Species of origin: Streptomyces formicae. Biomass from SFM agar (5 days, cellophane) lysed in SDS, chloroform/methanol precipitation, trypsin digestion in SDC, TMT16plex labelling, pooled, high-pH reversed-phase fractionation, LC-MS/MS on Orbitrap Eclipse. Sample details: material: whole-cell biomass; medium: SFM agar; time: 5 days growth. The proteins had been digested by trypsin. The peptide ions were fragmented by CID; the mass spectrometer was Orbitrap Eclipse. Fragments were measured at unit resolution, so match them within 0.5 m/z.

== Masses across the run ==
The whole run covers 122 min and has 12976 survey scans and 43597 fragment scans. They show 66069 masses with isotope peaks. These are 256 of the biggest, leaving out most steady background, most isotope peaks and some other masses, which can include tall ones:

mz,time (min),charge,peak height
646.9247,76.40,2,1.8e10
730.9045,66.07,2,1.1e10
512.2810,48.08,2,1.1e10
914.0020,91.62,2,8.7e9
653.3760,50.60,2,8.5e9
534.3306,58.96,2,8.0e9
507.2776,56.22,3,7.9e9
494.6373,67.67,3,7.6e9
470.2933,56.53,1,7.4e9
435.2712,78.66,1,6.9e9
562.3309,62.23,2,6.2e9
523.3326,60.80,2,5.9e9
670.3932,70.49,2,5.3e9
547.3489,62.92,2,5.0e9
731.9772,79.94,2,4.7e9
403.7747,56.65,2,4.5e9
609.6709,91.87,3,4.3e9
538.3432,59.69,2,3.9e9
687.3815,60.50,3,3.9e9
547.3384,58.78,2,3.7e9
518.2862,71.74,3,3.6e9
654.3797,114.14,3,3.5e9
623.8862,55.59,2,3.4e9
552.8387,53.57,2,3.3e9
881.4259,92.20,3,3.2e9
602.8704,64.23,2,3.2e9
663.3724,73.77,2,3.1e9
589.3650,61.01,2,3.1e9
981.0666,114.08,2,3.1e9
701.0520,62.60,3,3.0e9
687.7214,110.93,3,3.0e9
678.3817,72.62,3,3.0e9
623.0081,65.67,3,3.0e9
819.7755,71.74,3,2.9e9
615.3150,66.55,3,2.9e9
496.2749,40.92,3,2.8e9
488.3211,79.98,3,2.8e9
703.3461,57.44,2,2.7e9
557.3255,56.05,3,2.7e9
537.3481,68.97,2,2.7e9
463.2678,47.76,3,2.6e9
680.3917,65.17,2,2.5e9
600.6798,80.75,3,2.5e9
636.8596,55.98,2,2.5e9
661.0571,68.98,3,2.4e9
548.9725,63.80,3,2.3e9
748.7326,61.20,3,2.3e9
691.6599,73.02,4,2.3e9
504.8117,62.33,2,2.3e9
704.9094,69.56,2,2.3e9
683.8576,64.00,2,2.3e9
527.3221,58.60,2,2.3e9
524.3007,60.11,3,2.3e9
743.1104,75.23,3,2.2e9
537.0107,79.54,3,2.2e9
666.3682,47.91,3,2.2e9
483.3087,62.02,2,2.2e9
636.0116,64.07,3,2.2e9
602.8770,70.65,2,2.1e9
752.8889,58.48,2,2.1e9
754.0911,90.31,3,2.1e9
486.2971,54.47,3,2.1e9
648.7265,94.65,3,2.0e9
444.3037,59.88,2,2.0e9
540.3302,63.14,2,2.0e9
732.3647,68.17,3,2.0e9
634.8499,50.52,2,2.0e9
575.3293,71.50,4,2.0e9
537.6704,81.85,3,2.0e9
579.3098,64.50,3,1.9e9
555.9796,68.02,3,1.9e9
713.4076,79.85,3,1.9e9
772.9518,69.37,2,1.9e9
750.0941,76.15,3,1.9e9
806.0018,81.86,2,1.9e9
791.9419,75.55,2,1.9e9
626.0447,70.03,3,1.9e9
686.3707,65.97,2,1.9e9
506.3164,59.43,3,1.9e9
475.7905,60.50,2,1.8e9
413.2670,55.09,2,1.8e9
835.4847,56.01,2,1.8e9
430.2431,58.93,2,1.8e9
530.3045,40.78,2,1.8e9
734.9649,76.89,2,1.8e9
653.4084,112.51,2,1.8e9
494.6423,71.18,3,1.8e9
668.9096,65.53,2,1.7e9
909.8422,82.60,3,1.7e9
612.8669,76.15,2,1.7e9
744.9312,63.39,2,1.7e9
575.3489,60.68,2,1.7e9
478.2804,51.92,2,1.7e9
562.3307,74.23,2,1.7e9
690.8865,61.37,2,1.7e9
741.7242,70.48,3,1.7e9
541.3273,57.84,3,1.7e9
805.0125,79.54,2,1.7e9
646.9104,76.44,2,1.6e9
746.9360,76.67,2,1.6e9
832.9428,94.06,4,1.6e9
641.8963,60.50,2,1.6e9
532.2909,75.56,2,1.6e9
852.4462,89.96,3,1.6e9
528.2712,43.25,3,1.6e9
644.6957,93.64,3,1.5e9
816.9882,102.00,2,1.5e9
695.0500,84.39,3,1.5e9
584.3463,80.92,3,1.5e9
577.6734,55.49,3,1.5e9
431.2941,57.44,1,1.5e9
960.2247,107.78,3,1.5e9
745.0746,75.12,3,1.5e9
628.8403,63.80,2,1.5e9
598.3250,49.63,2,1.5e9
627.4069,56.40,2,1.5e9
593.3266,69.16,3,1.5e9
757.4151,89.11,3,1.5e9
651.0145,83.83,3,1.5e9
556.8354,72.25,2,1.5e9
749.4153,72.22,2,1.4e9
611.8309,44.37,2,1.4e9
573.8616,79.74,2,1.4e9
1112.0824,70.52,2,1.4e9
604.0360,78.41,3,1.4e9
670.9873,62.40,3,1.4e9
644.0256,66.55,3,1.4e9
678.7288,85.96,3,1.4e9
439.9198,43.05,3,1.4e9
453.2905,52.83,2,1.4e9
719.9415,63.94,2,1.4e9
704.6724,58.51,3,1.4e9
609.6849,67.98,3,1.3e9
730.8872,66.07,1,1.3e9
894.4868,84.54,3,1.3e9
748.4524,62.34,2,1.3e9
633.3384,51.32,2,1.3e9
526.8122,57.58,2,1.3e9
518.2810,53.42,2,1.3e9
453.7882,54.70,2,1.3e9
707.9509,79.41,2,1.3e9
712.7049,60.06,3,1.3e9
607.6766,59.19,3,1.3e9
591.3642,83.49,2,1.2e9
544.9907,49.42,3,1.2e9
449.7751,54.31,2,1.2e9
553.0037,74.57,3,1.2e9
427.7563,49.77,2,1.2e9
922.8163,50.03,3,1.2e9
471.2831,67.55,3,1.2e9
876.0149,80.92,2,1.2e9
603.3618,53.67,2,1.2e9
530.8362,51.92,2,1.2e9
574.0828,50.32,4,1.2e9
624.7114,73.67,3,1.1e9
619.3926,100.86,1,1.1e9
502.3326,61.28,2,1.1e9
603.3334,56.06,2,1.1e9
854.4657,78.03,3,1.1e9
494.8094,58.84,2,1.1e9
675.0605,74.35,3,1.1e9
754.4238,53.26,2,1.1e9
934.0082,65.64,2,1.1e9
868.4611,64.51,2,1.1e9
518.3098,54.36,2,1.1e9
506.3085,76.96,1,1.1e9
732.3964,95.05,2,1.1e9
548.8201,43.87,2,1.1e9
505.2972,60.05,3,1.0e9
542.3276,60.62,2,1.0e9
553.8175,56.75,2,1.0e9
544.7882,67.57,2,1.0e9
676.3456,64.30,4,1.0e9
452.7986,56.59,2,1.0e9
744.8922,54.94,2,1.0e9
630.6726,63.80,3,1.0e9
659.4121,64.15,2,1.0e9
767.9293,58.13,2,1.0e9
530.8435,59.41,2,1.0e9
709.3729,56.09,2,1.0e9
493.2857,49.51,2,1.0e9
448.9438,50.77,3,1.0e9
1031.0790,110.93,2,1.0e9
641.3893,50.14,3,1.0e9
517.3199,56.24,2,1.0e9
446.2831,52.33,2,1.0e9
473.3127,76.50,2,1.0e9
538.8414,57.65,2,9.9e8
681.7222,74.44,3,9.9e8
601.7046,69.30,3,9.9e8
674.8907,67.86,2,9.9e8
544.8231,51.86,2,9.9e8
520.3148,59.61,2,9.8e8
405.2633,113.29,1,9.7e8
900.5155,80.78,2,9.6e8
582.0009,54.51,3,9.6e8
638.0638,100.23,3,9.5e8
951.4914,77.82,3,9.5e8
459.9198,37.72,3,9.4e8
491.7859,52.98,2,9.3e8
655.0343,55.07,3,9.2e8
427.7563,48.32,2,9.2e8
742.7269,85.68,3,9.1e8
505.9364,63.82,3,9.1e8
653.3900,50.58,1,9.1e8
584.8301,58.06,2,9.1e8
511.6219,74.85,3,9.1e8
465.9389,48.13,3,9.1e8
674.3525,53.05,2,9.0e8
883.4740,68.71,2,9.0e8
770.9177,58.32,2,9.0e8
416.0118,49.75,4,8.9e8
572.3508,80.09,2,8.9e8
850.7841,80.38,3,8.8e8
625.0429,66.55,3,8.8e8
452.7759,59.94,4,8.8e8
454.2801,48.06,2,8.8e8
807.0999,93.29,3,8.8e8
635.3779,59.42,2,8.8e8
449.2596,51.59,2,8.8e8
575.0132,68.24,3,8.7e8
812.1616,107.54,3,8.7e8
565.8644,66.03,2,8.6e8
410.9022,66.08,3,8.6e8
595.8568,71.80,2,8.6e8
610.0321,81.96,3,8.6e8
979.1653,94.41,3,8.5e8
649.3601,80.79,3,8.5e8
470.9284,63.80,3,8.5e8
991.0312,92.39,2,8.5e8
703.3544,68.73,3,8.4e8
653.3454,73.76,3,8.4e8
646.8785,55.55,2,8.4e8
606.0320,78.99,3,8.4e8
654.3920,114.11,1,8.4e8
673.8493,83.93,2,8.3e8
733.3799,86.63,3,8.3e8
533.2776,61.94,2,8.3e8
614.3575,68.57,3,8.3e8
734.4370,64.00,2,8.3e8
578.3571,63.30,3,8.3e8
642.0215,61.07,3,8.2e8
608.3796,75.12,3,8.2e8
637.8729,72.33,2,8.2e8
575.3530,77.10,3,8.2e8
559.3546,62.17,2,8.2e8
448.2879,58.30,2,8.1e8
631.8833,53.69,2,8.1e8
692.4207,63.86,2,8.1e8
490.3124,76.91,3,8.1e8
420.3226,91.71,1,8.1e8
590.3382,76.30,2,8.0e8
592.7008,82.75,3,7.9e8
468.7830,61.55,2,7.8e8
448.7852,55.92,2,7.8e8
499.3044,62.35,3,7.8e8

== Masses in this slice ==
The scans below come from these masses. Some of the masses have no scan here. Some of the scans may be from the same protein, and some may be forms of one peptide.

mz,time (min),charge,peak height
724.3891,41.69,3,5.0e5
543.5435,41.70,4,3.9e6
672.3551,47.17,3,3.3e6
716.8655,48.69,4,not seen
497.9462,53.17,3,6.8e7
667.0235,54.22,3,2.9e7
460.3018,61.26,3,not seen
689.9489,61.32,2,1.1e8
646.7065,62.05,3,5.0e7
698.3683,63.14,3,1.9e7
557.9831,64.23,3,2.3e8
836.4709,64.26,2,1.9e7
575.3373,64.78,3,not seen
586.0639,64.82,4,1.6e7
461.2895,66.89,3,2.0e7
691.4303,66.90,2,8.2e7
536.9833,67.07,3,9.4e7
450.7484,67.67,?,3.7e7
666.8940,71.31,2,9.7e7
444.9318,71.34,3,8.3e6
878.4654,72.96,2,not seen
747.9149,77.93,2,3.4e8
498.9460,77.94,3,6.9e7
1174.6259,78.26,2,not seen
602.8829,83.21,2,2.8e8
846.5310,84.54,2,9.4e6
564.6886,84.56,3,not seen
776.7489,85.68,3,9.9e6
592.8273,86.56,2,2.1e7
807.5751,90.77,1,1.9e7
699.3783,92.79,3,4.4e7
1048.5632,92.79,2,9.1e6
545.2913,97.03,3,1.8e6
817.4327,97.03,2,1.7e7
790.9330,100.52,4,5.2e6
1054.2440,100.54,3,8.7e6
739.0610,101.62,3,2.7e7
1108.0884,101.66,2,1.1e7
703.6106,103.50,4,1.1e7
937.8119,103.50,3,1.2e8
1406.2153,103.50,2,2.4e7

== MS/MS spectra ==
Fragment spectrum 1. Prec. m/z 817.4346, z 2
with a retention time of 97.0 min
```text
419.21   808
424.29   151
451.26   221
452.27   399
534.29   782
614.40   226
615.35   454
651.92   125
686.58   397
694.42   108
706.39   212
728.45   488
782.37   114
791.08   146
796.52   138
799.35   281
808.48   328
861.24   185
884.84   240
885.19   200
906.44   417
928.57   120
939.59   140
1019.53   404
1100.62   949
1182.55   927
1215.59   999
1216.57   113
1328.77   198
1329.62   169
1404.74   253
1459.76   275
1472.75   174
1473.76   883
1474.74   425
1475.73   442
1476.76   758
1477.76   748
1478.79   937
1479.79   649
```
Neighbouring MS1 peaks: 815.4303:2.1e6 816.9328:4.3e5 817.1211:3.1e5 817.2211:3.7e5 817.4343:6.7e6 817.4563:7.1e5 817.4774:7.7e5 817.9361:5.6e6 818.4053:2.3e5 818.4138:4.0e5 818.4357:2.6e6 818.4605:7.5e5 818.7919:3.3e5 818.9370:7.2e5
Candidate: (+304.21)-FYLSLGDDLMR (0.99)
Peak identities:
- 419.21: y3
- 424.29: a1
- 452.27: b1
- 534.29: y4
- 615.35: b2
- 706.39: y6
- 728.45: b3
- 808.48: precursor-H2O 2+
- 906.44: y8
- 928.57: b5
- 1019.53: y9
- 1100.62: b7
- 1182.55: y10
- 1215.59: b8
- 1216.57: b8 13C
- 1328.77: b9
- 1329.62: b9 13C
- 1459.76: b10

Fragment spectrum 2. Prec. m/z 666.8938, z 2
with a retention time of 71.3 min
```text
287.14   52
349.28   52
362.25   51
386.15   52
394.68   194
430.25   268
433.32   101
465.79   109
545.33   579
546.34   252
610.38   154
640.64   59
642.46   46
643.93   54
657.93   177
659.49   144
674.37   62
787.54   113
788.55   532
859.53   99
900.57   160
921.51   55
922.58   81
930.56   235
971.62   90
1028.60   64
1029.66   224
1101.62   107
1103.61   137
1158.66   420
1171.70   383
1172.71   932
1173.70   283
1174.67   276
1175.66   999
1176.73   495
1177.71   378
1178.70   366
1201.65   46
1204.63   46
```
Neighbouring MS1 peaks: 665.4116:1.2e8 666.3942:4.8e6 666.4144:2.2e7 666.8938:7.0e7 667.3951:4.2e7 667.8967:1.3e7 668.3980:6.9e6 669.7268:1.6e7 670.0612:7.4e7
Candidate: (+304.21)-GALLEAAVER (0.99)
Peak identities:
- 287.14: y2-NH3
- 362.25: b1
- 386.15: y3-NH3
- 433.32: b2
- 545.33: y5
- 546.34: b3
- 642.46: b4-NH3
- 657.93: precursor-H2O 2+
- 659.49: b4
- 674.37: y6
- 787.54: y7
- 788.55: b5
- 859.53: b6
- 900.57: y8
- 930.56: b7
- 971.62: y9
- 1029.66: b8
- 1158.66: b9

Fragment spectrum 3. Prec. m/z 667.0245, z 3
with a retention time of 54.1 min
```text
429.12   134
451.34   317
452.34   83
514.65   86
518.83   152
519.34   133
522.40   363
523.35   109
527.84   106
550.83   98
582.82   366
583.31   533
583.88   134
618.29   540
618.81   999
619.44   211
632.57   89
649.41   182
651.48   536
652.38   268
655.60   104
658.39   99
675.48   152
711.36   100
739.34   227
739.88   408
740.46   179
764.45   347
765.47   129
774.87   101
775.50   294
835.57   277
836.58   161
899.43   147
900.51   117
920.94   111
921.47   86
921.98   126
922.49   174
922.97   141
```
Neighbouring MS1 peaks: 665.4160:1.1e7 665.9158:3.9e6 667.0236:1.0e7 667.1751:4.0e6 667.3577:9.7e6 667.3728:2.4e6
Candidate: (+304.21)-YNEGMHQAIEAK(+304.21) (0.99)
Peak identities:
- 451.34: y1
- 452.34: y1 13C
- 518.83: b6 2+
- 522.40: y2
- 523.35: y2 13C
- 550.83: y7 2+
- 582.82: b7 2+
- 618.29: b8 2+
- 651.48: y3
- 652.38: y3 13C
- 711.36: b3
- 739.34: b10 2+
- 764.45: y4
- 765.47: y4 13C
- 774.87: b11 2+
- 835.57: y5
- 836.58: y5 13C
- 899.43: b5

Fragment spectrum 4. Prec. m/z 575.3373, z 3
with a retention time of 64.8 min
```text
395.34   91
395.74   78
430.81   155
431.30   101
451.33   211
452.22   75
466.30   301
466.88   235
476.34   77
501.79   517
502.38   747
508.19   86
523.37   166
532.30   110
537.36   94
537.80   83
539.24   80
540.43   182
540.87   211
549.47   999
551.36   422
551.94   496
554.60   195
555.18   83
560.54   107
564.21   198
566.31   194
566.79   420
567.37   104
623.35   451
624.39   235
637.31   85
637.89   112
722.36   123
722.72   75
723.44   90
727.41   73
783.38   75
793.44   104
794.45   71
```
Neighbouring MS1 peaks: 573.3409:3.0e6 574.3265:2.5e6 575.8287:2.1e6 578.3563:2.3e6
Candidate: (+304.21)-SFLHAAAVGDK(+304.21) (0.99)
Peak identities:
- 395.34: b4 2+
- 430.81: b5 2+
- 451.33: y1
- 452.22: y1 13C
- 466.30: b6 2+
- 501.79: b7 2+
- 539.24: b2
- 551.36: b8 2+
- 566.31: y2
- 623.35: y3
- 637.31: b10 2+
- 722.36: y4
- 793.44: y5

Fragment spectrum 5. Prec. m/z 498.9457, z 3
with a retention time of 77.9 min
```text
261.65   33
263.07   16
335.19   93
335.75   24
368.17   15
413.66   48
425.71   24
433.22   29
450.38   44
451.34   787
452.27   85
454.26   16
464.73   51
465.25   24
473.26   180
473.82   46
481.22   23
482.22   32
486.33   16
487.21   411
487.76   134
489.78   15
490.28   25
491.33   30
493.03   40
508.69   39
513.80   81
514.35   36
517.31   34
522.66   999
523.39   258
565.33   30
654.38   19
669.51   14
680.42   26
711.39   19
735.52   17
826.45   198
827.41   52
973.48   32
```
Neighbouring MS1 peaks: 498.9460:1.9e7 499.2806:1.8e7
Candidate: (+304.21)-WYGDFAK(+304.21) (0.99)
Peak identities:
- 261.65: y2 2+
- 335.19: y3 2+
- 413.66: b4 2+
- 451.34: y1
- 452.27: y1 13C
- 487.21: b5 2+
- 491.33: b1
- 513.80: b6-H2O 2+
- 522.66: b6 2+
- 654.38: b2
- 711.39: b3
- 826.45: b4
- 827.41: b4 13C
- 973.48: b5

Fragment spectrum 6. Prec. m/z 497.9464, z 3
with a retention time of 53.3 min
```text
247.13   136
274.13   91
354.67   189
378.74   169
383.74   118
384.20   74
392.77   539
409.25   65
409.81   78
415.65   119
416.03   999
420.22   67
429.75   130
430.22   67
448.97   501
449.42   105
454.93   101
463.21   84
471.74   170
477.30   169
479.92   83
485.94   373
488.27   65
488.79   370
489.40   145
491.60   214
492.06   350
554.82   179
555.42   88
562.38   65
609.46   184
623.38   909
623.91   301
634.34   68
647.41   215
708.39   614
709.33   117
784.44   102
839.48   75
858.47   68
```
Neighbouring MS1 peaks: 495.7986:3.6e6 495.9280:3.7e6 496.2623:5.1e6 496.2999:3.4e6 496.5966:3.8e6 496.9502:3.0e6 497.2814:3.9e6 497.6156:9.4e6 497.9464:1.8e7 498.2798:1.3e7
Candidate: (+304.21)-ALGTHPGGIHVE (0.75)
Peak identities:
- 247.13: y2
- 354.67: y7 2+
- 384.20: y3
- 392.77: b5 2+
- 416.03: b10 3+
- 448.97: b11 3+
- 489.40: b2 or b8-H2O 2+
- 492.06: precursor-H2O 3+
- 554.82: b9 2+
- 623.38: b10 2+
- 647.41: b4
- 708.39: y7
- 709.33: y7 13C
- 784.44: b5

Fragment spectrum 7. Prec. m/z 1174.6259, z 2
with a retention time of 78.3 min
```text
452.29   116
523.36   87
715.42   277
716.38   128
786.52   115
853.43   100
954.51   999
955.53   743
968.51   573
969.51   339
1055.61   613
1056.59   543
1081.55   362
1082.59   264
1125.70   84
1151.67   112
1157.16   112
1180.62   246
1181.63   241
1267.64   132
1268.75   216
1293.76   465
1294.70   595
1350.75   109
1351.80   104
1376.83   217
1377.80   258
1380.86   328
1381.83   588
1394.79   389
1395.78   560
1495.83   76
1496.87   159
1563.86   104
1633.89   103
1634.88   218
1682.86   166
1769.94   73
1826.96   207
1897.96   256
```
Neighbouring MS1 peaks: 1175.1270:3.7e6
Candidate: (+304.21)-FAGSGEDLVITPAAPVASGER (0.99)
Peak identities:
- 452.29: b1
- 523.36: b2
- 715.42: y7
- 716.38: y7 13C
- 786.52: y8
- 853.43: b6
- 954.51: y10
- 955.53: y10 13C
- 968.51: b7
- 969.51: b7 13C
- 1055.61: y11
- 1081.55: b8
- 1082.59: b8 13C
- 1151.67: y12-NH3
- 1180.62: b9
- 1267.64: y13
- 1293.76: b10
- 1376.83: b11-H2O
- 1377.80: b11-NH3
- 1380.86: y14
- 1394.79: b11
- 1495.83: y15
- 1633.89: b14

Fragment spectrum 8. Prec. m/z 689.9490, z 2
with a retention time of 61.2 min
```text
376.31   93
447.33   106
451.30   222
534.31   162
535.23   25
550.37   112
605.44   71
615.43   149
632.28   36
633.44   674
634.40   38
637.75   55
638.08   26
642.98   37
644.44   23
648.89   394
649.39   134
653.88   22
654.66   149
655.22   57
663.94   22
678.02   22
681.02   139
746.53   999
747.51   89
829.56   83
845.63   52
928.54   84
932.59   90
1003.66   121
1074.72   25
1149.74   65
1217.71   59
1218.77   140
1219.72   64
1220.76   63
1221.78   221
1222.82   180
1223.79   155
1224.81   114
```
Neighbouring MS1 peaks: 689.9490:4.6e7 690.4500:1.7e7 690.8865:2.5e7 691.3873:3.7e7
Candidate: (+304.21)-AASVPVVK(+304.21) (0.99)
Peak identities:
- 376.31: b1
- 447.33: b2
- 451.30: y1
- 534.31: b3
- 535.23: b3 13C
- 550.37: y2
- 605.44: a4
- 615.43: b4-H2O
- 633.44: b4
- 634.40: b4 13C
- 649.39: y3
- 681.02: precursor-H2O 2+
- 746.53: y4
- 747.51: y4 13C
- 829.56: b6
- 845.63: y5
- 928.54: b7
- 932.59: y6
- 1003.66: y7

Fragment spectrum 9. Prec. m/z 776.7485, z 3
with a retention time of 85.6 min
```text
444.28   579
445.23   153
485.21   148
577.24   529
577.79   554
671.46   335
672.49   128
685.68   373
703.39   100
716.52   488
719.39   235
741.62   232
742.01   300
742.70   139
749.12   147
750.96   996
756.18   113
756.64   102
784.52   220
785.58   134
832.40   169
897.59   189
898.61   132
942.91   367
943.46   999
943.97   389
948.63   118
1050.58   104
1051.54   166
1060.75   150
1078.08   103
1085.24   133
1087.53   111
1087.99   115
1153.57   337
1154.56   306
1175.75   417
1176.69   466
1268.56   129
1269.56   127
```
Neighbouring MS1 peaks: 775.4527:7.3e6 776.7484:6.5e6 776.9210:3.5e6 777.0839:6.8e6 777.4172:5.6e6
Candidate: (+304.21)-LGPVLLYDPSHLC(+57.02)DTPAR (0.99)
Peak identities:
- 444.28: y4
- 445.23: y4 13C
- 485.21: y8 2+
- 577.24: y10 2+
- 671.46: b4
- 672.49: b4 13C
- 716.52: y12 2+
- 719.39: y6
- 749.12: b11 2+
- 784.52: b5
- 785.58: b5 13C
- 832.40: y7
- 897.59: b6
- 898.61: b6 13C
- 943.46: b14 2+
- 1060.75: b7
- 1153.57: y10
- 1154.56: y10 13C
- 1175.75: b8
- 1268.56: y11
- 1269.56: y11 13C

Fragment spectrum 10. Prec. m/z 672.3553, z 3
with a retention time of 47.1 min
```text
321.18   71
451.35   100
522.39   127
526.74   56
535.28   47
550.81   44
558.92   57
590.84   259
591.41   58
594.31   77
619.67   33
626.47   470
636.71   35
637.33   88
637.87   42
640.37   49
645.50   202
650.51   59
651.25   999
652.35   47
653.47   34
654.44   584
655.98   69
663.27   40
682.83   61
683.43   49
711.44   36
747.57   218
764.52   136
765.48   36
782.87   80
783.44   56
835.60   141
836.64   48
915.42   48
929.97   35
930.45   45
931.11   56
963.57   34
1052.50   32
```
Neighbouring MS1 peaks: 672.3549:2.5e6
Against scan 3, this peptide measures about 15.99 Da heavier. The peaks in common include scan 3's b3, y1, y2, y3, y4, y5 and y7 2+. Moved by the same mass, divided by the ion's charge: scan 3's b5 to 915.42, b6 2+ to 526.74, b7 2+ to 590.84, b8 2+ to 626.47, b10 2+ to 747.57.
Candidate: (+304.21)-YNEGM(+15.99)HQAIEAK(+304.21) (0.99)
Peak identities:
- 451.35: y1
- 522.39: y2
- 526.74: b6 2+
- 550.81: y7 2+
- 590.84: b7 2+
- 626.47: b8 2+
- 651.25: y3
- 652.35: y3 13C
- 682.83: b9 2+
- 683.43: a3
- 711.44: b3
- 747.57: b10 2+
- 764.52: y4
- 782.87: b11 2+
- 835.60: y5
- 836.64: y5 13C
- 915.42: b5
- 963.57: y6
- 1052.50: b6

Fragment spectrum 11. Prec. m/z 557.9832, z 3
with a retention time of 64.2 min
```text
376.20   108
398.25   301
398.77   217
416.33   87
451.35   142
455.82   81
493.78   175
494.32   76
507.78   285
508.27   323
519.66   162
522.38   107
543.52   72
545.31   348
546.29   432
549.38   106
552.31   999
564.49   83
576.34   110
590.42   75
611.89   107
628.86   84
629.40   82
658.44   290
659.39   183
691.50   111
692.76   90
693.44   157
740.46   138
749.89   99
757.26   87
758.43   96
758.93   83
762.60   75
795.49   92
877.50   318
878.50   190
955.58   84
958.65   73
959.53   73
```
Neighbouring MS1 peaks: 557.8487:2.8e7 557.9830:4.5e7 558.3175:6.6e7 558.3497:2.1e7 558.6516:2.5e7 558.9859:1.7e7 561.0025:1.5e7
Candidate: (+304.21)-ITATADHLEQLR (0.99)
Peak identities:
- 398.25: y6 2+ or y3-H2O
- 416.33: y3
- 455.82: y7 2+
- 508.27: b7 2+
- 545.31: y4
- 552.31: precursor-H2O 3+
- 564.49: b8 2+
- 590.42: b3
- 628.86: b9 2+
- 658.44: y5
- 691.50: b4
- 740.46: b11-H2O 2+
- 762.60: b5
- 795.49: y6
- 877.50: b6
- 878.50: b6 13C

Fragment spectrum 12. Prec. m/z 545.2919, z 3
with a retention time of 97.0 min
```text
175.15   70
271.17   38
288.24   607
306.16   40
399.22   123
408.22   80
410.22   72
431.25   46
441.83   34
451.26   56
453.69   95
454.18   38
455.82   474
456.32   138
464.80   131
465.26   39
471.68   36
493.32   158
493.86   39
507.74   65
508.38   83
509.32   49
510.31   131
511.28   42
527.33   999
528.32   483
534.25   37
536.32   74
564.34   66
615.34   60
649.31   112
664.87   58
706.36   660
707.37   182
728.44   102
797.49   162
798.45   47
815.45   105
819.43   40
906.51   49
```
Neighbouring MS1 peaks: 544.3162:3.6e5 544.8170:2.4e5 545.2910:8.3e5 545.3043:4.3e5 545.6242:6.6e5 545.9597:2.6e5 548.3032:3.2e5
Same neutral mass as scan 1, at another charge and at about the same time. The peaks in common include that scan's b2, b3, y4, y6 and y8.
Candidate: (+304.21)-FYLSLGDDLMR (0.99)
Peak identities:
- 175.15: y1
- 288.24: y2-H2O
- 306.16: y2
- 410.22: y7 2+
- 453.69: y8 2+
- 455.82: b5-H2O 2+
- 464.80: b5 2+
- 493.32: b6 2+
- 510.31: y9 2+
- 534.25: y4
- 615.34: b2
- 649.31: y5
- 664.87: b9 2+
- 706.36: y6
- 707.37: y6 13C
- 728.44: b3
- 797.49: b4-H2O
- 798.45: b4-H2O 13C
- 815.45: b4
- 819.43: y7
- 906.51: y8

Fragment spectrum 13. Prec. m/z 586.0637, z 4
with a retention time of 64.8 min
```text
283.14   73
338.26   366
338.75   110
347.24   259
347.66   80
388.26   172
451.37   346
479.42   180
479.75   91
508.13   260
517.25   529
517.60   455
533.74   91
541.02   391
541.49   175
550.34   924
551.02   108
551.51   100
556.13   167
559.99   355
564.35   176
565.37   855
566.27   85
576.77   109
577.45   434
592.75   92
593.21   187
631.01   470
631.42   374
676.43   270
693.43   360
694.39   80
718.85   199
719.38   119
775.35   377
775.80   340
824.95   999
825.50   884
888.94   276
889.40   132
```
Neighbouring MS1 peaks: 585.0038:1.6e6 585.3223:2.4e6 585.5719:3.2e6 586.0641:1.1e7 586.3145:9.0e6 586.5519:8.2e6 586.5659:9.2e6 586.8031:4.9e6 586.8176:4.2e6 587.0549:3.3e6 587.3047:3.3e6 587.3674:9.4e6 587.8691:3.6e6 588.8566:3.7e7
Candidate: (+304.21)-FNGGYHGHFDLVQNK(+304.21) (0.90)
Peak identities:
- 283.14: y2 2+
- 347.24: y3 2+
- 451.37: y1
- 479.75: b10 3+
- 517.60: b11 3+
- 550.34: b12 3+
- 565.37: y2
- 631.01: y14 3+ or b14 3+
- 676.43: y3-NH3
- 693.43: y3
- 694.39: y3 13C
- 718.85: b10 2+
- 775.35: b11 2+
- 824.95: b12 2+
- 889.40: b13 2+

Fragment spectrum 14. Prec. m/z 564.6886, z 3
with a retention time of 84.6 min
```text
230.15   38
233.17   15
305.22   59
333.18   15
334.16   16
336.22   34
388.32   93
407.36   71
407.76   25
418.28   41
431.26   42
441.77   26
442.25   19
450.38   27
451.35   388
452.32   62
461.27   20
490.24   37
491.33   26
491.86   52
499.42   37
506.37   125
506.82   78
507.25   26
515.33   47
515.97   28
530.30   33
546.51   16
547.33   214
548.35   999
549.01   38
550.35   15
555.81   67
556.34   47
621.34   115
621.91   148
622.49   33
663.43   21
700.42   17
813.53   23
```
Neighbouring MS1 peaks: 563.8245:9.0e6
Candidate: (+304.21)-LPGQISEVLK(+304.21) (0.98)
Peak identities:
- 407.36: b5 2+
- 418.28: b1
- 451.35: y1
- 452.32: y1 13C
- 506.37: b7-H2O 2+
- 547.33: y2-NH3
- 621.34: b9 2+
- 663.43: y3
- 700.42: b4
- 813.53: b5

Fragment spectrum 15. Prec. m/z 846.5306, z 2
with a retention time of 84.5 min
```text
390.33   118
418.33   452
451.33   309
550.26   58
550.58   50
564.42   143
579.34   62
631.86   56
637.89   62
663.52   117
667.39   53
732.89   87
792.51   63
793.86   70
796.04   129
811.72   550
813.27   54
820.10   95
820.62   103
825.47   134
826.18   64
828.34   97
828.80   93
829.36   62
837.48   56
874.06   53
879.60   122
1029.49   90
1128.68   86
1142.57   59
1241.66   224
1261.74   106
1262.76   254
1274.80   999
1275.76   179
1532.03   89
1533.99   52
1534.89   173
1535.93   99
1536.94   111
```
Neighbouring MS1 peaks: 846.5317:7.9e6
Same neutral mass as scan 14, at another charge and at about the same time. Shared peaks include that scan's b1, y1 and y3.
Candidate: (+304.21)-LPGQISEVLK(+304.21) (0.99)
Peak identities:
- 390.33: a1
- 418.33: b1
- 451.33: y1
- 564.42: y2
- 637.89: y9 2+
- 663.52: y3
- 792.51: y4
- 837.48: precursor-H2O 2+
- 879.60: y5
- 1029.49: b7
- 1128.68: b8
- 1241.66: b9
- 1274.80: y9
- 1275.76: y9 13C

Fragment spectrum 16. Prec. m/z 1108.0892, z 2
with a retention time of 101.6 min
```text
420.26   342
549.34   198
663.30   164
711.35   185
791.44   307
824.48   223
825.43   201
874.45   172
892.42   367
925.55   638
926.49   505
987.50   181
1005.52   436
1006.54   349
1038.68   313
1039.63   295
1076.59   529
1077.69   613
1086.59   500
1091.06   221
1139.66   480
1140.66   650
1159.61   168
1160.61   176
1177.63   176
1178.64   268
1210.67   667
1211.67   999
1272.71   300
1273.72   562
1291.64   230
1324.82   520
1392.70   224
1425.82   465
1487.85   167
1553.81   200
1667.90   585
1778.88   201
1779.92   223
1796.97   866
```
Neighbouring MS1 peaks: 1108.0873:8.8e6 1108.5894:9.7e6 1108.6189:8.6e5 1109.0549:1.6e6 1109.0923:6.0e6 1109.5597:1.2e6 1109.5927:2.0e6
Candidate: (+304.21)-DENQTLATITLQNFFR (0.98)
Peak identities:
- 420.26: b1
- 549.34: b2
- 663.30: b3
- 711.35: y5
- 791.44: b4
- 824.48: y6
- 874.45: b5-H2O
- 892.42: b5
- 925.55: y7
- 987.50: b6-H2O
- 1005.52: b6
- 1006.54: b6 13C
- 1038.68: y8
- 1076.59: b7
- 1139.66: y9
- 1159.61: b8-H2O
- 1160.61: b8-NH3
- 1177.63: b8
- 1210.67: y10
- 1272.71: b9-H2O
- 1273.72: b9-NH3
- 1487.85: b11-NH3
- 1778.88: y15-NH3
- 1779.92: y15-NH3 13C

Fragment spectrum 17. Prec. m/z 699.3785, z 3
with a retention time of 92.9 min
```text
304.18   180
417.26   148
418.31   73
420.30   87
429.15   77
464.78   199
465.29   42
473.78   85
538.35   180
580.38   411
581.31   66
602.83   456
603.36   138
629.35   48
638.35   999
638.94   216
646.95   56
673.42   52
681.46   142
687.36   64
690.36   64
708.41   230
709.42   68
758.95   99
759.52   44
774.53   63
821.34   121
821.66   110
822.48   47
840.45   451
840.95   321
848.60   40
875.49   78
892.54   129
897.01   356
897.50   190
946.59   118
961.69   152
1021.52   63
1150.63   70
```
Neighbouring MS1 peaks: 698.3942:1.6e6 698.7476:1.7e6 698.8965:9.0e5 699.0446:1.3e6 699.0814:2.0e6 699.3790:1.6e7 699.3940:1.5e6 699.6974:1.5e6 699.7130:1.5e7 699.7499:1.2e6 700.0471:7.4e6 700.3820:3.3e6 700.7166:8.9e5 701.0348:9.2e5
Candidate: (+304.21)-LGPTTTAEEALQYIER (0.99)
Peak identities:
- 304.18: y2
- 417.26: y3
- 473.78: b7 2+
- 538.35: b8 2+
- 580.38: y4
- 581.31: y4 13C
- 602.83: b9 2+
- 629.35: b10-H2O 2+
- 638.35: b10 2+
- 673.42: b4
- 690.36: y5-H2O
- 708.41: y5
- 709.42: y5 13C
- 758.95: b12 2+
- 774.53: b5
- 821.34: y6
- 892.54: y7
- 897.01: b14 2+
- 946.59: b7
- 961.69: b15 2+
- 1021.52: y8
- 1150.63: y9

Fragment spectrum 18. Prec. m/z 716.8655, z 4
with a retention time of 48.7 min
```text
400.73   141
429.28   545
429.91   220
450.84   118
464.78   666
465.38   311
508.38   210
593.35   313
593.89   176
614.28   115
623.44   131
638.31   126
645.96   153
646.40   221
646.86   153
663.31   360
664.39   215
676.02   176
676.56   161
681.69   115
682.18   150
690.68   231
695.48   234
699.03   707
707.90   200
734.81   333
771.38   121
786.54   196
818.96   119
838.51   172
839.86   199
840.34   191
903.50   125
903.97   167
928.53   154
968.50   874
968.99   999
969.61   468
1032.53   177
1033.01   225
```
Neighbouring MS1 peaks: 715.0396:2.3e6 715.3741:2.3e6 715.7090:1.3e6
Candidate: (+304.21)-WATHGAPSDENAHPHLSQDGK(+304.21) at M+1 (0.99)
Peak identities:
- 400.73: b4 2+
- 429.28: b5 2+
- 464.78: b6 2+
- 508.38: y2
- 593.35: y8 2+
- 623.44: y3
- 663.31: b3
- 734.81: y18 3+
- 771.38: b12 2+
- 818.96: y12 2+
- 838.51: y5
- 839.86: b13 2+
- 928.53: b6
- 968.50: y15 2+
- 1033.01: y17 2+

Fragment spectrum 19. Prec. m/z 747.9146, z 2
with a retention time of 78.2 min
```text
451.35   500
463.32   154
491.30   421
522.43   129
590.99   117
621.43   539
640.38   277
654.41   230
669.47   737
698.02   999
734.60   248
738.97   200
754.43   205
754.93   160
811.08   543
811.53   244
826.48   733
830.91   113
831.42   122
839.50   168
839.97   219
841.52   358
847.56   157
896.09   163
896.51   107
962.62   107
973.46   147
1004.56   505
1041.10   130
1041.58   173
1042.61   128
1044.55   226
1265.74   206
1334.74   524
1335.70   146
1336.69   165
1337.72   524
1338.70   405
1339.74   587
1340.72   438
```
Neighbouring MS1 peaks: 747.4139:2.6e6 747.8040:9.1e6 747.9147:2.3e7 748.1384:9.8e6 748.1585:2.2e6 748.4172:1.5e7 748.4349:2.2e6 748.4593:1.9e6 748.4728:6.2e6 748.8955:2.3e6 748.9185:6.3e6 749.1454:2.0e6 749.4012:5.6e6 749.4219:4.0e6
Same neutral mass as scan 5, at another charge and at about the same time. Recurring here: scan 5's b1, b2, b4, b5 and y1.
Candidate: (+304.21)-WYGDFAK(+304.21) (0.99)
Peak identities:
- 451.35: y1
- 463.32: a1
- 491.30: b1
- 522.43: y2
- 654.41: b2
- 669.47: y3
- 738.97: precursor-H2O 2+
- 826.48: b4
- 841.52: y5
- 973.46: b5
- 1004.56: y6
- 1044.55: b6

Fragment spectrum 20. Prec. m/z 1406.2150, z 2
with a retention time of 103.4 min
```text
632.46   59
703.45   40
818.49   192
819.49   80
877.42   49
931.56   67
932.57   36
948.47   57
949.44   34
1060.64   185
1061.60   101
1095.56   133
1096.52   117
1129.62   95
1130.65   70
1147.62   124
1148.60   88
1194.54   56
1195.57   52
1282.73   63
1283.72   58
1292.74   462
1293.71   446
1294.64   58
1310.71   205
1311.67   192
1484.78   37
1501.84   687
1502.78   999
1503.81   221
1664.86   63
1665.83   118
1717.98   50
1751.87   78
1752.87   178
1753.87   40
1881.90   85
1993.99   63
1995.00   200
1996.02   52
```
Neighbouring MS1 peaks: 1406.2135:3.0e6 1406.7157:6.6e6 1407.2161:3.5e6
Candidate: (+304.21)-DVIADLESYPPLVFAGEC(+57.02)DQLR (0.99)
Peak identities:
- 632.46: b3
- 703.45: b4
- 818.49: b5
- 819.49: b5 13C
- 877.42: y7
- 931.56: b6
- 932.57: b6 13C
- 948.47: y8
- 949.44: y8 13C
- 1060.64: b7
- 1061.60: b7 13C
- 1095.56: y9
- 1129.62: b8-H2O
- 1147.62: b8
- 1148.60: b8 13C
- 1194.54: y10
- 1195.57: y10 13C
- 1282.73: a9
- 1292.74: b9-H2O
- 1293.71: b9-H2O 13C
- 1310.71: b9
- 1311.67: b9 13C
- 1484.78: y13-NH3
- 1501.84: y13
- 1664.86: y14
- 1751.87: y15
- 1993.99: y17

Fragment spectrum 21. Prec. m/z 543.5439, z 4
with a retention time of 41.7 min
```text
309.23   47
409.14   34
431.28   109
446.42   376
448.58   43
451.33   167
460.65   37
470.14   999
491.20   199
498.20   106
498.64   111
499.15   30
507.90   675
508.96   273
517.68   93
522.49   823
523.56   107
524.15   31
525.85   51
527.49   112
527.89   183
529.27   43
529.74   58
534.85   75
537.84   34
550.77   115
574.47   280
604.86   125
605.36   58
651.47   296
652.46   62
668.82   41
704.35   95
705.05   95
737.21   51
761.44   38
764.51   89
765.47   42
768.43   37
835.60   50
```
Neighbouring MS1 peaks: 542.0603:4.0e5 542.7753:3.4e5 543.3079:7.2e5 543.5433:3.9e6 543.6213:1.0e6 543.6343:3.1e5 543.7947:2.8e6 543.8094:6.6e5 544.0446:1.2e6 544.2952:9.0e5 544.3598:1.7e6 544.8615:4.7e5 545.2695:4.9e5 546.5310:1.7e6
Against scan 10, the neutral mass is about 156.10 Da heavier. The peaks in common include that scan's y1, y2, y3, y4 and y5. Moved by the same mass, divided by the ion's charge: scan 10's b6 2+ to 604.86 (b7 2+ here), b7 2+ to 668.82 (b8 2+ here), b8 2+ to 704.35 (b9 2+ here).
Candidate: (+304.21)-RYNEGM(+15.99)HQAIEAK(+304.21) (0.98)
Peak identities:
- 446.42: b8 3+
- 451.33: y1
- 470.14: b9 3+
- 507.90: b10 3+
- 522.49: y2
- 523.56: y2 13C
- 527.49: b6-H2O 2+
- 550.77: y7 2+ or b11 3+
- 574.47: b12 3+
- 604.86: b7 2+
- 651.47: y3
- 652.46: y3 13C
- 668.82: b8 2+
- 704.35: b9 2+
- 764.51: y4
- 765.47: y4 13C
- 835.60: y5

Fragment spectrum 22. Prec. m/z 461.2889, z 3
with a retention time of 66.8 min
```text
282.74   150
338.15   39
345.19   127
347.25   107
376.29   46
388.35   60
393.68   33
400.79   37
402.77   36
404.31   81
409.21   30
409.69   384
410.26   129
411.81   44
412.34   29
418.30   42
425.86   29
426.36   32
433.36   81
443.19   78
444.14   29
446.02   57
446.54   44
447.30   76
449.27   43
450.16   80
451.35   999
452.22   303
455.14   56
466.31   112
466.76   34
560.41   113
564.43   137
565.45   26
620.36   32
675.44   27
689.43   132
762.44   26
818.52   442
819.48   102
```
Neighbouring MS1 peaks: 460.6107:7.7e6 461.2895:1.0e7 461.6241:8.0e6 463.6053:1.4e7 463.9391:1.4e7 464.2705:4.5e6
Candidate: (+304.21)-AALEEIK(+304.21) (0.99)
Peak identities:
- 282.74: y2 2+
- 345.19: b4 2+
- 347.25: y3 2+
- 376.29: b1
- 400.79: b5-H2O 2+
- 409.69: b5 2+
- 411.81: y4 2+
- 433.36: y1-H2O
- 447.30: b2
- 451.35: y1
- 452.22: y1 13C
- 466.31: b6 2+
- 560.41: b3
- 564.43: y2
- 565.45: y2 13C
- 675.44: y3-H2O
- 689.43: b4
- 818.52: b5
- 819.48: b5 13C

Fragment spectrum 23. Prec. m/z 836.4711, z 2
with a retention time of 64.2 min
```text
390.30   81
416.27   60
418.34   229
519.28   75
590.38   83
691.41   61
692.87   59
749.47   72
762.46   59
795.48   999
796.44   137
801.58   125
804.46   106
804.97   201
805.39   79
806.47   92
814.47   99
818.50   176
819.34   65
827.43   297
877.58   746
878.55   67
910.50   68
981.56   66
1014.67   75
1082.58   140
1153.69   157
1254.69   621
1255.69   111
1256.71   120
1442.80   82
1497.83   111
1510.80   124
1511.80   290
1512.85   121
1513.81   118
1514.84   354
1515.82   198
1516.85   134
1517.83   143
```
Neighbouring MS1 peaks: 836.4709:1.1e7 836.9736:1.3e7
Same neutral mass as scan 11, at another charge and at about the same time. Recurring here: scan 11's b3, b4, b5, b6, y3 and y6.
Candidate: (+304.21)-ITATADHLEQLR (0.99)
Peak identities:
- 390.30: a1
- 416.27: y3
- 418.34: b1
- 519.28: b2
- 590.38: b3
- 691.41: b4
- 692.87: b10 2+
- 749.47: b11 2+
- 762.46: b5
- 795.48: y6
- 796.44: y6 13C
- 827.43: precursor-H2O 2+
- 877.58: b6
- 878.55: b6 13C
- 910.50: y7
- 981.56: y8
- 1014.67: b7
- 1082.58: y9
- 1153.69: y10
- 1254.69: y11
- 1255.69: y11 13C
- 1256.71: b9
- 1497.83: b11

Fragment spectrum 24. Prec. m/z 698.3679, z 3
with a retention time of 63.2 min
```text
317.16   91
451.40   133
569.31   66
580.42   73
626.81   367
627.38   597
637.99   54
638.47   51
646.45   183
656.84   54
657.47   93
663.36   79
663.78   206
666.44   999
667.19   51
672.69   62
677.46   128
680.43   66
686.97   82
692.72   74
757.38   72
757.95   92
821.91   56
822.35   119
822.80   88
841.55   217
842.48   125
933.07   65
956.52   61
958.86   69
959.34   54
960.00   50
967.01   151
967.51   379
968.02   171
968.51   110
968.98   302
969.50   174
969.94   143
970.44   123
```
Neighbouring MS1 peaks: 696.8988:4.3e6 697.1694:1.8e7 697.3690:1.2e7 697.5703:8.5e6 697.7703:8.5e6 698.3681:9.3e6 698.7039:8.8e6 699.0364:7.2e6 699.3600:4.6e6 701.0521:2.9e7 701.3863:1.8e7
Candidate: (+304.21)-RGDSVNGFDFNEK(+304.21) (0.99)
Peak identities:
- 317.16: b3 2+
- 451.40: y1
- 569.31: b8 2+
- 580.42: y2
- 626.81: b9 2+
- 637.99: y8 2+
- 677.46: y3-NH3
- 757.38: b11 2+
- 822.35: b12 2+
- 841.55: y4
- 842.48: y4 13C
- 956.52: y5

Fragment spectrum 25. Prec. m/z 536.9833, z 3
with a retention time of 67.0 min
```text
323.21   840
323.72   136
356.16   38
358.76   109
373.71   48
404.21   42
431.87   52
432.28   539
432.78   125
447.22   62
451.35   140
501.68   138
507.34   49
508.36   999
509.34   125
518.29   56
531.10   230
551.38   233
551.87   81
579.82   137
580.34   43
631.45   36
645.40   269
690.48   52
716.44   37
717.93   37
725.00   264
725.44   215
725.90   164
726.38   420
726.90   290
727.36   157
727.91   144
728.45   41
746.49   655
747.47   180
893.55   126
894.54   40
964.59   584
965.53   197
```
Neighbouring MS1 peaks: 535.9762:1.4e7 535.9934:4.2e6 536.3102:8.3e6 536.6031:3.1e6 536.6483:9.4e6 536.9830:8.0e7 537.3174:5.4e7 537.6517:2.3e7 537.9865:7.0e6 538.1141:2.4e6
Candidate: (+304.21)-VNLDFAHGK(+304.21) (0.99)
Peak identities:
- 323.21: y3 2+
- 358.76: y4 2+
- 373.71: b4 2+
- 404.21: b1
- 432.28: y5 2+
- 447.22: b5 2+
- 451.35: y1
- 508.36: y2
- 509.34: y2 13C
- 518.29: b2
- 531.10: precursor-H2O 3+
- 551.38: b7 2+
- 579.82: b8 2+
- 631.45: b3
- 645.40: y3
- 716.44: y4
- 746.49: b4
- 747.47: b4 13C
- 893.55: b5
- 894.54: b5 13C
- 964.59: b6
- 965.53: b6 13C

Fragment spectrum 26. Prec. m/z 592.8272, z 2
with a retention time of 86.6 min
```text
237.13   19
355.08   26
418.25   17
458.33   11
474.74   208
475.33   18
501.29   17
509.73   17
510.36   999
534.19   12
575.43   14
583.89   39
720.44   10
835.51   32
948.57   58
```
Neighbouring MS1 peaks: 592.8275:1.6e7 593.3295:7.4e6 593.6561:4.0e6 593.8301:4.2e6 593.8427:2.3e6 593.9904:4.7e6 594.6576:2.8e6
Candidate: (+304.21)-SQSLDLAF (0.90)
Peak identities:
- 237.13: y2
- 583.89: precursor-H2O 2+
- 720.44: b4
- 835.51: b5
- 948.57: b6

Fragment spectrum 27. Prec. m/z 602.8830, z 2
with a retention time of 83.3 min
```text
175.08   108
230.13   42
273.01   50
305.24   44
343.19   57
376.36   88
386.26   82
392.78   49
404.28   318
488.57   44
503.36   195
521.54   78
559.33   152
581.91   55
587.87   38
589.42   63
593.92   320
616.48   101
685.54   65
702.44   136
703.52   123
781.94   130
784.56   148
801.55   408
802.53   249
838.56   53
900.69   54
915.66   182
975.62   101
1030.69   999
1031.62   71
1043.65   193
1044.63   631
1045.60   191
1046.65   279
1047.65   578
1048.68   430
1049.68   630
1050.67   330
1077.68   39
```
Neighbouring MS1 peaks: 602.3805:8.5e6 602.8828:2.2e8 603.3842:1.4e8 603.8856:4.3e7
Candidate: (+304.21)-VVLSVLDR (0.99)
Peak identities:
- 175.08: y1
- 273.01: y2-NH3
- 376.36: a1
- 386.26: y3-NH3
- 404.28: b1
- 503.36: b2
- 589.42: y5
- 593.92: precursor-H2O 2+
- 616.48: b3
- 685.54: b4-H2O
- 702.44: y6
- 703.52: b4
- 784.56: b5-H2O
- 801.55: y7
- 915.66: b6
- 1030.69: b7
- 1031.62: b7 13C

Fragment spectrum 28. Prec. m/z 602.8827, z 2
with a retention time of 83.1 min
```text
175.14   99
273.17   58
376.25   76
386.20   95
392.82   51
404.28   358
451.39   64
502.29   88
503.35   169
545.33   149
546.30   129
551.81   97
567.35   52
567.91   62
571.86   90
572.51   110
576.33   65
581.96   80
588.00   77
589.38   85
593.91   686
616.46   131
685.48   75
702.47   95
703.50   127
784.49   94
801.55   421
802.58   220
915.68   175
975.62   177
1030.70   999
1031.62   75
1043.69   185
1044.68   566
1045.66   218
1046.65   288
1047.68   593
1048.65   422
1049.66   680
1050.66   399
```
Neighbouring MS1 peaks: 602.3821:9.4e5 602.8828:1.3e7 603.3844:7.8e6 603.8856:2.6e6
Same precursor as scan 27 and at about the same time. The peaks in common include that scan's b3, b4, b6, b7, y1, y5, y6 and y7.
Candidate: (+304.21)-VVLSVLDR (0.99)
Peak identities:
- 175.14: y1
- 273.17: y2-NH3
- 376.25: a1
- 386.20: y3-NH3
- 404.28: b1
- 502.29: y4
- 503.35: b2
- 589.38: y5
- 593.91: precursor-H2O 2+
- 616.46: b3
- 702.47: y6
- 703.50: b4
- 784.49: y7-NH3 or b5-H2O
- 801.55: y7
- 802.58: b5
- 915.68: b6
- 1030.70: b7
- 1031.62: b7 13C

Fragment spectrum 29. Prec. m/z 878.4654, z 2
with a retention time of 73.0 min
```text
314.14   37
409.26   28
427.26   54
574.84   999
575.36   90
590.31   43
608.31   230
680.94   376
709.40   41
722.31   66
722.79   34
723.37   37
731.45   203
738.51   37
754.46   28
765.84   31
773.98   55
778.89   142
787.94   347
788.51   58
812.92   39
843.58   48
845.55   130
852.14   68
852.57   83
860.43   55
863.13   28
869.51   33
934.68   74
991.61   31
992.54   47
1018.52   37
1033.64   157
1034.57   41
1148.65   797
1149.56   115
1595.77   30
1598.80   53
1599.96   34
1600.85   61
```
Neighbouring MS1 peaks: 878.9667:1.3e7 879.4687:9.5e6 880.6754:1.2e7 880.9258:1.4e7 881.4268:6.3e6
Candidate: (+304.21)-YRNPVVDPDTLY (0.99)
Peak identities:
- 574.84: b7 2+
- 590.31: y5-H2O
- 608.31: y5
- 680.94: b9 2+
- 731.45: b10 2+
- 738.51: b3
- 778.89: b11-H2O 2+
- 787.94: b11 2+
- 869.51: precursor-H2O 2+
- 934.68: b5
- 1018.52: y9
- 1033.64: b6
- 1034.57: b6 13C
- 1148.65: b7
- 1149.56: b7 13C

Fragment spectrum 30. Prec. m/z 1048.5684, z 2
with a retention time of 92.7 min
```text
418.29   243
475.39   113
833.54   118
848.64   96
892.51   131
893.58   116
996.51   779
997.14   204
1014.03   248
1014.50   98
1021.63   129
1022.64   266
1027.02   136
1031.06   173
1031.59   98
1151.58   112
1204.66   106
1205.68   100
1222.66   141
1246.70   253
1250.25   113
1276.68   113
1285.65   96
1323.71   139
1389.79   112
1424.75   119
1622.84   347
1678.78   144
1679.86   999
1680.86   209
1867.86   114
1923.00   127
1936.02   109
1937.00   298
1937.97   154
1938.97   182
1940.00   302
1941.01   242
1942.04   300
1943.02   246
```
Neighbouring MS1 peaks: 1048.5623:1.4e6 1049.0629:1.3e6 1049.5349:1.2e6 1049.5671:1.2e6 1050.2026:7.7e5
Candidate: (+304.21)-LGPTTTAEEALQYIER (0.90)
Peak identities:
- 418.29: b1
- 475.39: b2
- 892.51: y7
- 1021.63: y8
- 1204.66: b9
- 1205.68: b9 13C
- 1678.78: y15
- 1679.86: b13
- 1680.86: b13 13C

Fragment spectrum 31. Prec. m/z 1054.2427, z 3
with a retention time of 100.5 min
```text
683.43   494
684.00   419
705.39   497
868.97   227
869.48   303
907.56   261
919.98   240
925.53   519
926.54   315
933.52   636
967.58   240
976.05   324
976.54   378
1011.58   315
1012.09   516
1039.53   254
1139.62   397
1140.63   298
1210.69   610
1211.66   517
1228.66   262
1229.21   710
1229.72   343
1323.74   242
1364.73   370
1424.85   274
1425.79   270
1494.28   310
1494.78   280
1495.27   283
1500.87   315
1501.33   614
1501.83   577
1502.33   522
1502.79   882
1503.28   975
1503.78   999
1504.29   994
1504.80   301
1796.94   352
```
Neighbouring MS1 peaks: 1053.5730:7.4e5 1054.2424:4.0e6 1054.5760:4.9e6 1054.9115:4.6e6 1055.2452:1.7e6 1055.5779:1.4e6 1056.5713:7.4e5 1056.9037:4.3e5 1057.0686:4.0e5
Against scan 16, this peptide measures about 945.54 Da heavier. Recurring here: that scan's y7, y9 and y10. Moved by the same mass: that scan's b2 to 1494.78 (b8 here).
Candidate: (+304.21)-EGVDIK(+304.21)DENQTLATITLQNFFR (0.90)
Peak identities:
- 683.43: b7 2+
- 705.39: b4
- 868.97: b10 2+
- 907.56: y7-H2O
- 919.98: b11 2+
- 925.53: y7
- 926.54: y7 13C
- 976.05: b12 2+
- 1011.58: b13 2+
- 1139.62: y9
- 1140.63: y9 13C
- 1210.69: y10
- 1211.66: y10 13C
- 1228.66: y18 2+
- 1323.74: y11
- 1364.73: y21 2+
- 1424.85: y12
- 1425.79: y12 13C
- 1494.28: b21 2+
- 1494.78: b8

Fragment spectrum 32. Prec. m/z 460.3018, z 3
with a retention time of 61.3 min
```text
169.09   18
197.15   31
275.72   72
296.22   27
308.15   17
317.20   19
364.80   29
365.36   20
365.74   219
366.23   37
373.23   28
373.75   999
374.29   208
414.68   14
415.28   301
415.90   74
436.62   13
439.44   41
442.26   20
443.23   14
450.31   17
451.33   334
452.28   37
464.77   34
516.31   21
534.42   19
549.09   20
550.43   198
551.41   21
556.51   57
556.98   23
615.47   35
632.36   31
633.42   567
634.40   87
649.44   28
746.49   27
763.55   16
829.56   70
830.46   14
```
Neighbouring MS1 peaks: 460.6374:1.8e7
The same neutral mass as scan 8, in a different charge state and at about the same time. Recurring here: that scan's b4, b6, y1, y2, y3 and y4.
Candidate: (+304.21)-AASVPVVK(+304.21) (0.99)
Peak identities:
- 275.72: y2 2+
- 365.74: b5 2+
- 373.75: y4 2+
- 415.28: b6 2+
- 451.33: y1
- 452.28: y1 13C
- 464.77: b7 2+
- 516.31: b3-H2O
- 550.43: y2
- 551.41: y2 13C
- 615.47: b4-H2O
- 632.36: y3-NH3
- 633.42: b4
- 634.40: b4 13C
- 649.44: y3
- 746.49: y4
- 829.56: b6
- 830.46: b6 13C

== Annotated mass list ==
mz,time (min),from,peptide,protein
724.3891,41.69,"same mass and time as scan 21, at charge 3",(+304.21)-RYNEGM(+15.99)HQAIEAK(+304.21),secA
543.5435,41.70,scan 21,(+304.21)-RYNEGM(+15.99)HQAIEAK(+304.21),secA
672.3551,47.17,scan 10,(+304.21)-YNEGM(+15.99)HQAIEAK(+304.21),secA
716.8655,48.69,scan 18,(+304.21)-WATHGAPSDENAHPHLSQDGK(+304.21) at M+1,glmS
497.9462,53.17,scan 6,(+304.21)-ALGTHPGGIHVE (uncertain),"Phospho-2-dehydro-3-deoxyheptonate aldolase (A0A291Q6K7), if the peptide is right"
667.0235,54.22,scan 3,(+304.21)-YNEGMHQAIEAK(+304.21),secA
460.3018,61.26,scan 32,(+304.21)-AASVPVVK(+304.21),Phospho-2-dehydro-3-deoxyheptonate aldolase (A0A291Q6K7)
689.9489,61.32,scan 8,(+304.21)-AASVPVVK(+304.21),Phospho-2-dehydro-3-deoxyheptonate aldolase (A0A291Q6K7)
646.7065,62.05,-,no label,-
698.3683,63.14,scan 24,(+304.21)-RGDSVNGFDFNEK(+304.21),Phospho-2-dehydro-3-deoxyheptonate aldolase (A0A291Q6K7)
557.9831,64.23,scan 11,(+304.21)-ITATADHLEQLR,"glutamate-1-semialdehyde 2,1-aminomutase (A0A291QDM9)"
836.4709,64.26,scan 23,(+304.21)-ITATADHLEQLR,"glutamate-1-semialdehyde 2,1-aminomutase (A0A291QDM9)"
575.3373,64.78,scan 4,(+304.21)-SFLHAAAVGDK(+304.21),TraD/TraG TraM recognition site domain-containing protein (A0A291QAX2)
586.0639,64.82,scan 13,(+304.21)-FNGGYHGHFDLVQNK(+304.21),"glutamate-1-semialdehyde 2,1-aminomutase (A0A291QDM9)"
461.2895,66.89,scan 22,(+304.21)-AALEEIK(+304.21),glmS
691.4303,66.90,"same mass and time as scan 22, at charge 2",(+304.21)-AALEEIK(+304.21),glmS
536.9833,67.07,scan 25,(+304.21)-VNLDFAHGK(+304.21),Aminopeptidase N (A0A291QGK6)
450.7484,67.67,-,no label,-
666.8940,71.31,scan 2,(+304.21)-GALLEAAVER,"glutamate-1-semialdehyde 2,1-aminomutase (A0A291QDM9)"
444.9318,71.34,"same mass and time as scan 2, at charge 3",(+304.21)-GALLEAAVER,"glutamate-1-semialdehyde 2,1-aminomutase (A0A291QDM9)"
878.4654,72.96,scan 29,(+304.21)-YRNPVVDPDTLY,glmS
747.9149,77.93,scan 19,(+304.21)-WYGDFAK(+304.21),secA
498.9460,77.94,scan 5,(+304.21)-WYGDFAK(+304.21),secA
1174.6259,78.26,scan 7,(+304.21)-FAGSGEDLVITPAAPVASGER,Aminopeptidase N (A0A291QGK6)
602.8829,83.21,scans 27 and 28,(+304.21)-VVLSVLDR,secA
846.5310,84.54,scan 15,(+304.21)-LPGQISEVLK(+304.21),glmS
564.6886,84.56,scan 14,(+304.21)-LPGQISEVLK(+304.21),glmS
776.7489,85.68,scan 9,(+304.21)-LGPVLLYDPSHLC(+57.02)DTPAR,TraD/TraG TraM recognition site domain-containing protein (A0A291QAX2)
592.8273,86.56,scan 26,(+304.21)-SQSLDLAF,Phospho-2-dehydro-3-deoxyheptonate aldolase (A0A291Q6K7)
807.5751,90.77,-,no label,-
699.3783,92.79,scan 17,(+304.21)-LGPTTTAEEALQYIER,Phospho-2-dehydro-3-deoxyheptonate aldolase (A0A291Q6K7)
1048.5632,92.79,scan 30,(+304.21)-LGPTTTAEEALQYIER,Phospho-2-dehydro-3-deoxyheptonate aldolase (A0A291Q6K7)
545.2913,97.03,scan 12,(+304.21)-FYLSLGDDLMR,secA
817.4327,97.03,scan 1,(+304.21)-FYLSLGDDLMR,secA
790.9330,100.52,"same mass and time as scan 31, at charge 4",(+304.21)-EGVDIK(+304.21)DENQTLATITLQNFFR,secA
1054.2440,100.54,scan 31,(+304.21)-EGVDIK(+304.21)DENQTLATITLQNFFR,secA
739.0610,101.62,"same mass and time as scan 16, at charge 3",(+304.21)-DENQTLATITLQNFFR,secA
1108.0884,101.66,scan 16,(+304.21)-DENQTLATITLQNFFR,secA
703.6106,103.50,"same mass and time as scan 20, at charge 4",(+304.21)-DVIADLESYPPLVFAGEC(+57.02)DQLR,Phospho-2-dehydro-3-deoxyheptonate aldolase (A0A291Q6K7)
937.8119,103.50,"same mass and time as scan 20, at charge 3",(+304.21)-DVIADLESYPPLVFAGEC(+57.02)DQLR,Phospho-2-dehydro-3-deoxyheptonate aldolase (A0A291Q6K7)
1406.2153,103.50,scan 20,(+304.21)-DVIADLESYPPLVFAGEC(+57.02)DQLR,Phospho-2-dehydro-3-deoxyheptonate aldolase (A0A291Q6K7)

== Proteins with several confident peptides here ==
- Scans 1, 3, 5, 10, 12, 16, 19, 21, 27, 28 and 31: 7 peptides of Protein translocase subunit SecA (secA, A0A291Q9L4). These scans cover residues 233-239, 340-374, 599-609 and 781-788 of its 945 residues.
- Scans 2, 11, 13 and 23: 3 peptides of glutamate-1-semialdehyde 2,1-aminomutase (KY5_4566, A0A291QDM9). These scans cover residues 96-107, 135-149 and 318-327 of its 426 residues.
- Scans 4 and 9: 2 peptides of TraD/TraG TraM recognition site domain-containing protein (KY5_3841, A0A291QAX2). These scans cover residues 233-250 and 296-306 of its 495 residues.
- Scans 7 and 25: 2 peptides of Aminopeptidase N (KY5_5922, A0A291QGK6). These scans cover residues 96-104 and 117-137 of its 499 residues.
- Scans 8, 17, 20, 24, 26, 30 and 32: 5 peptides of Phospho-2-dehydro-3-deoxyheptonate aldolase (KY5_2099c, A0A291Q6K7). These scans cover residues 69-90, 138-145, 173-185, 329-344 and 469-476 of its 485 residues. Scan 6 may belong here too.
- Scans 14, 15, 18, 22 and 29: 4 peptides of Glutamine--fructose-6-phosphate aminotransferase [isomerizing] (glmS, A0A291Q8U9). These scans cover residues 75-95, 334-345, 441-450 and 532-538 of its 605 residues.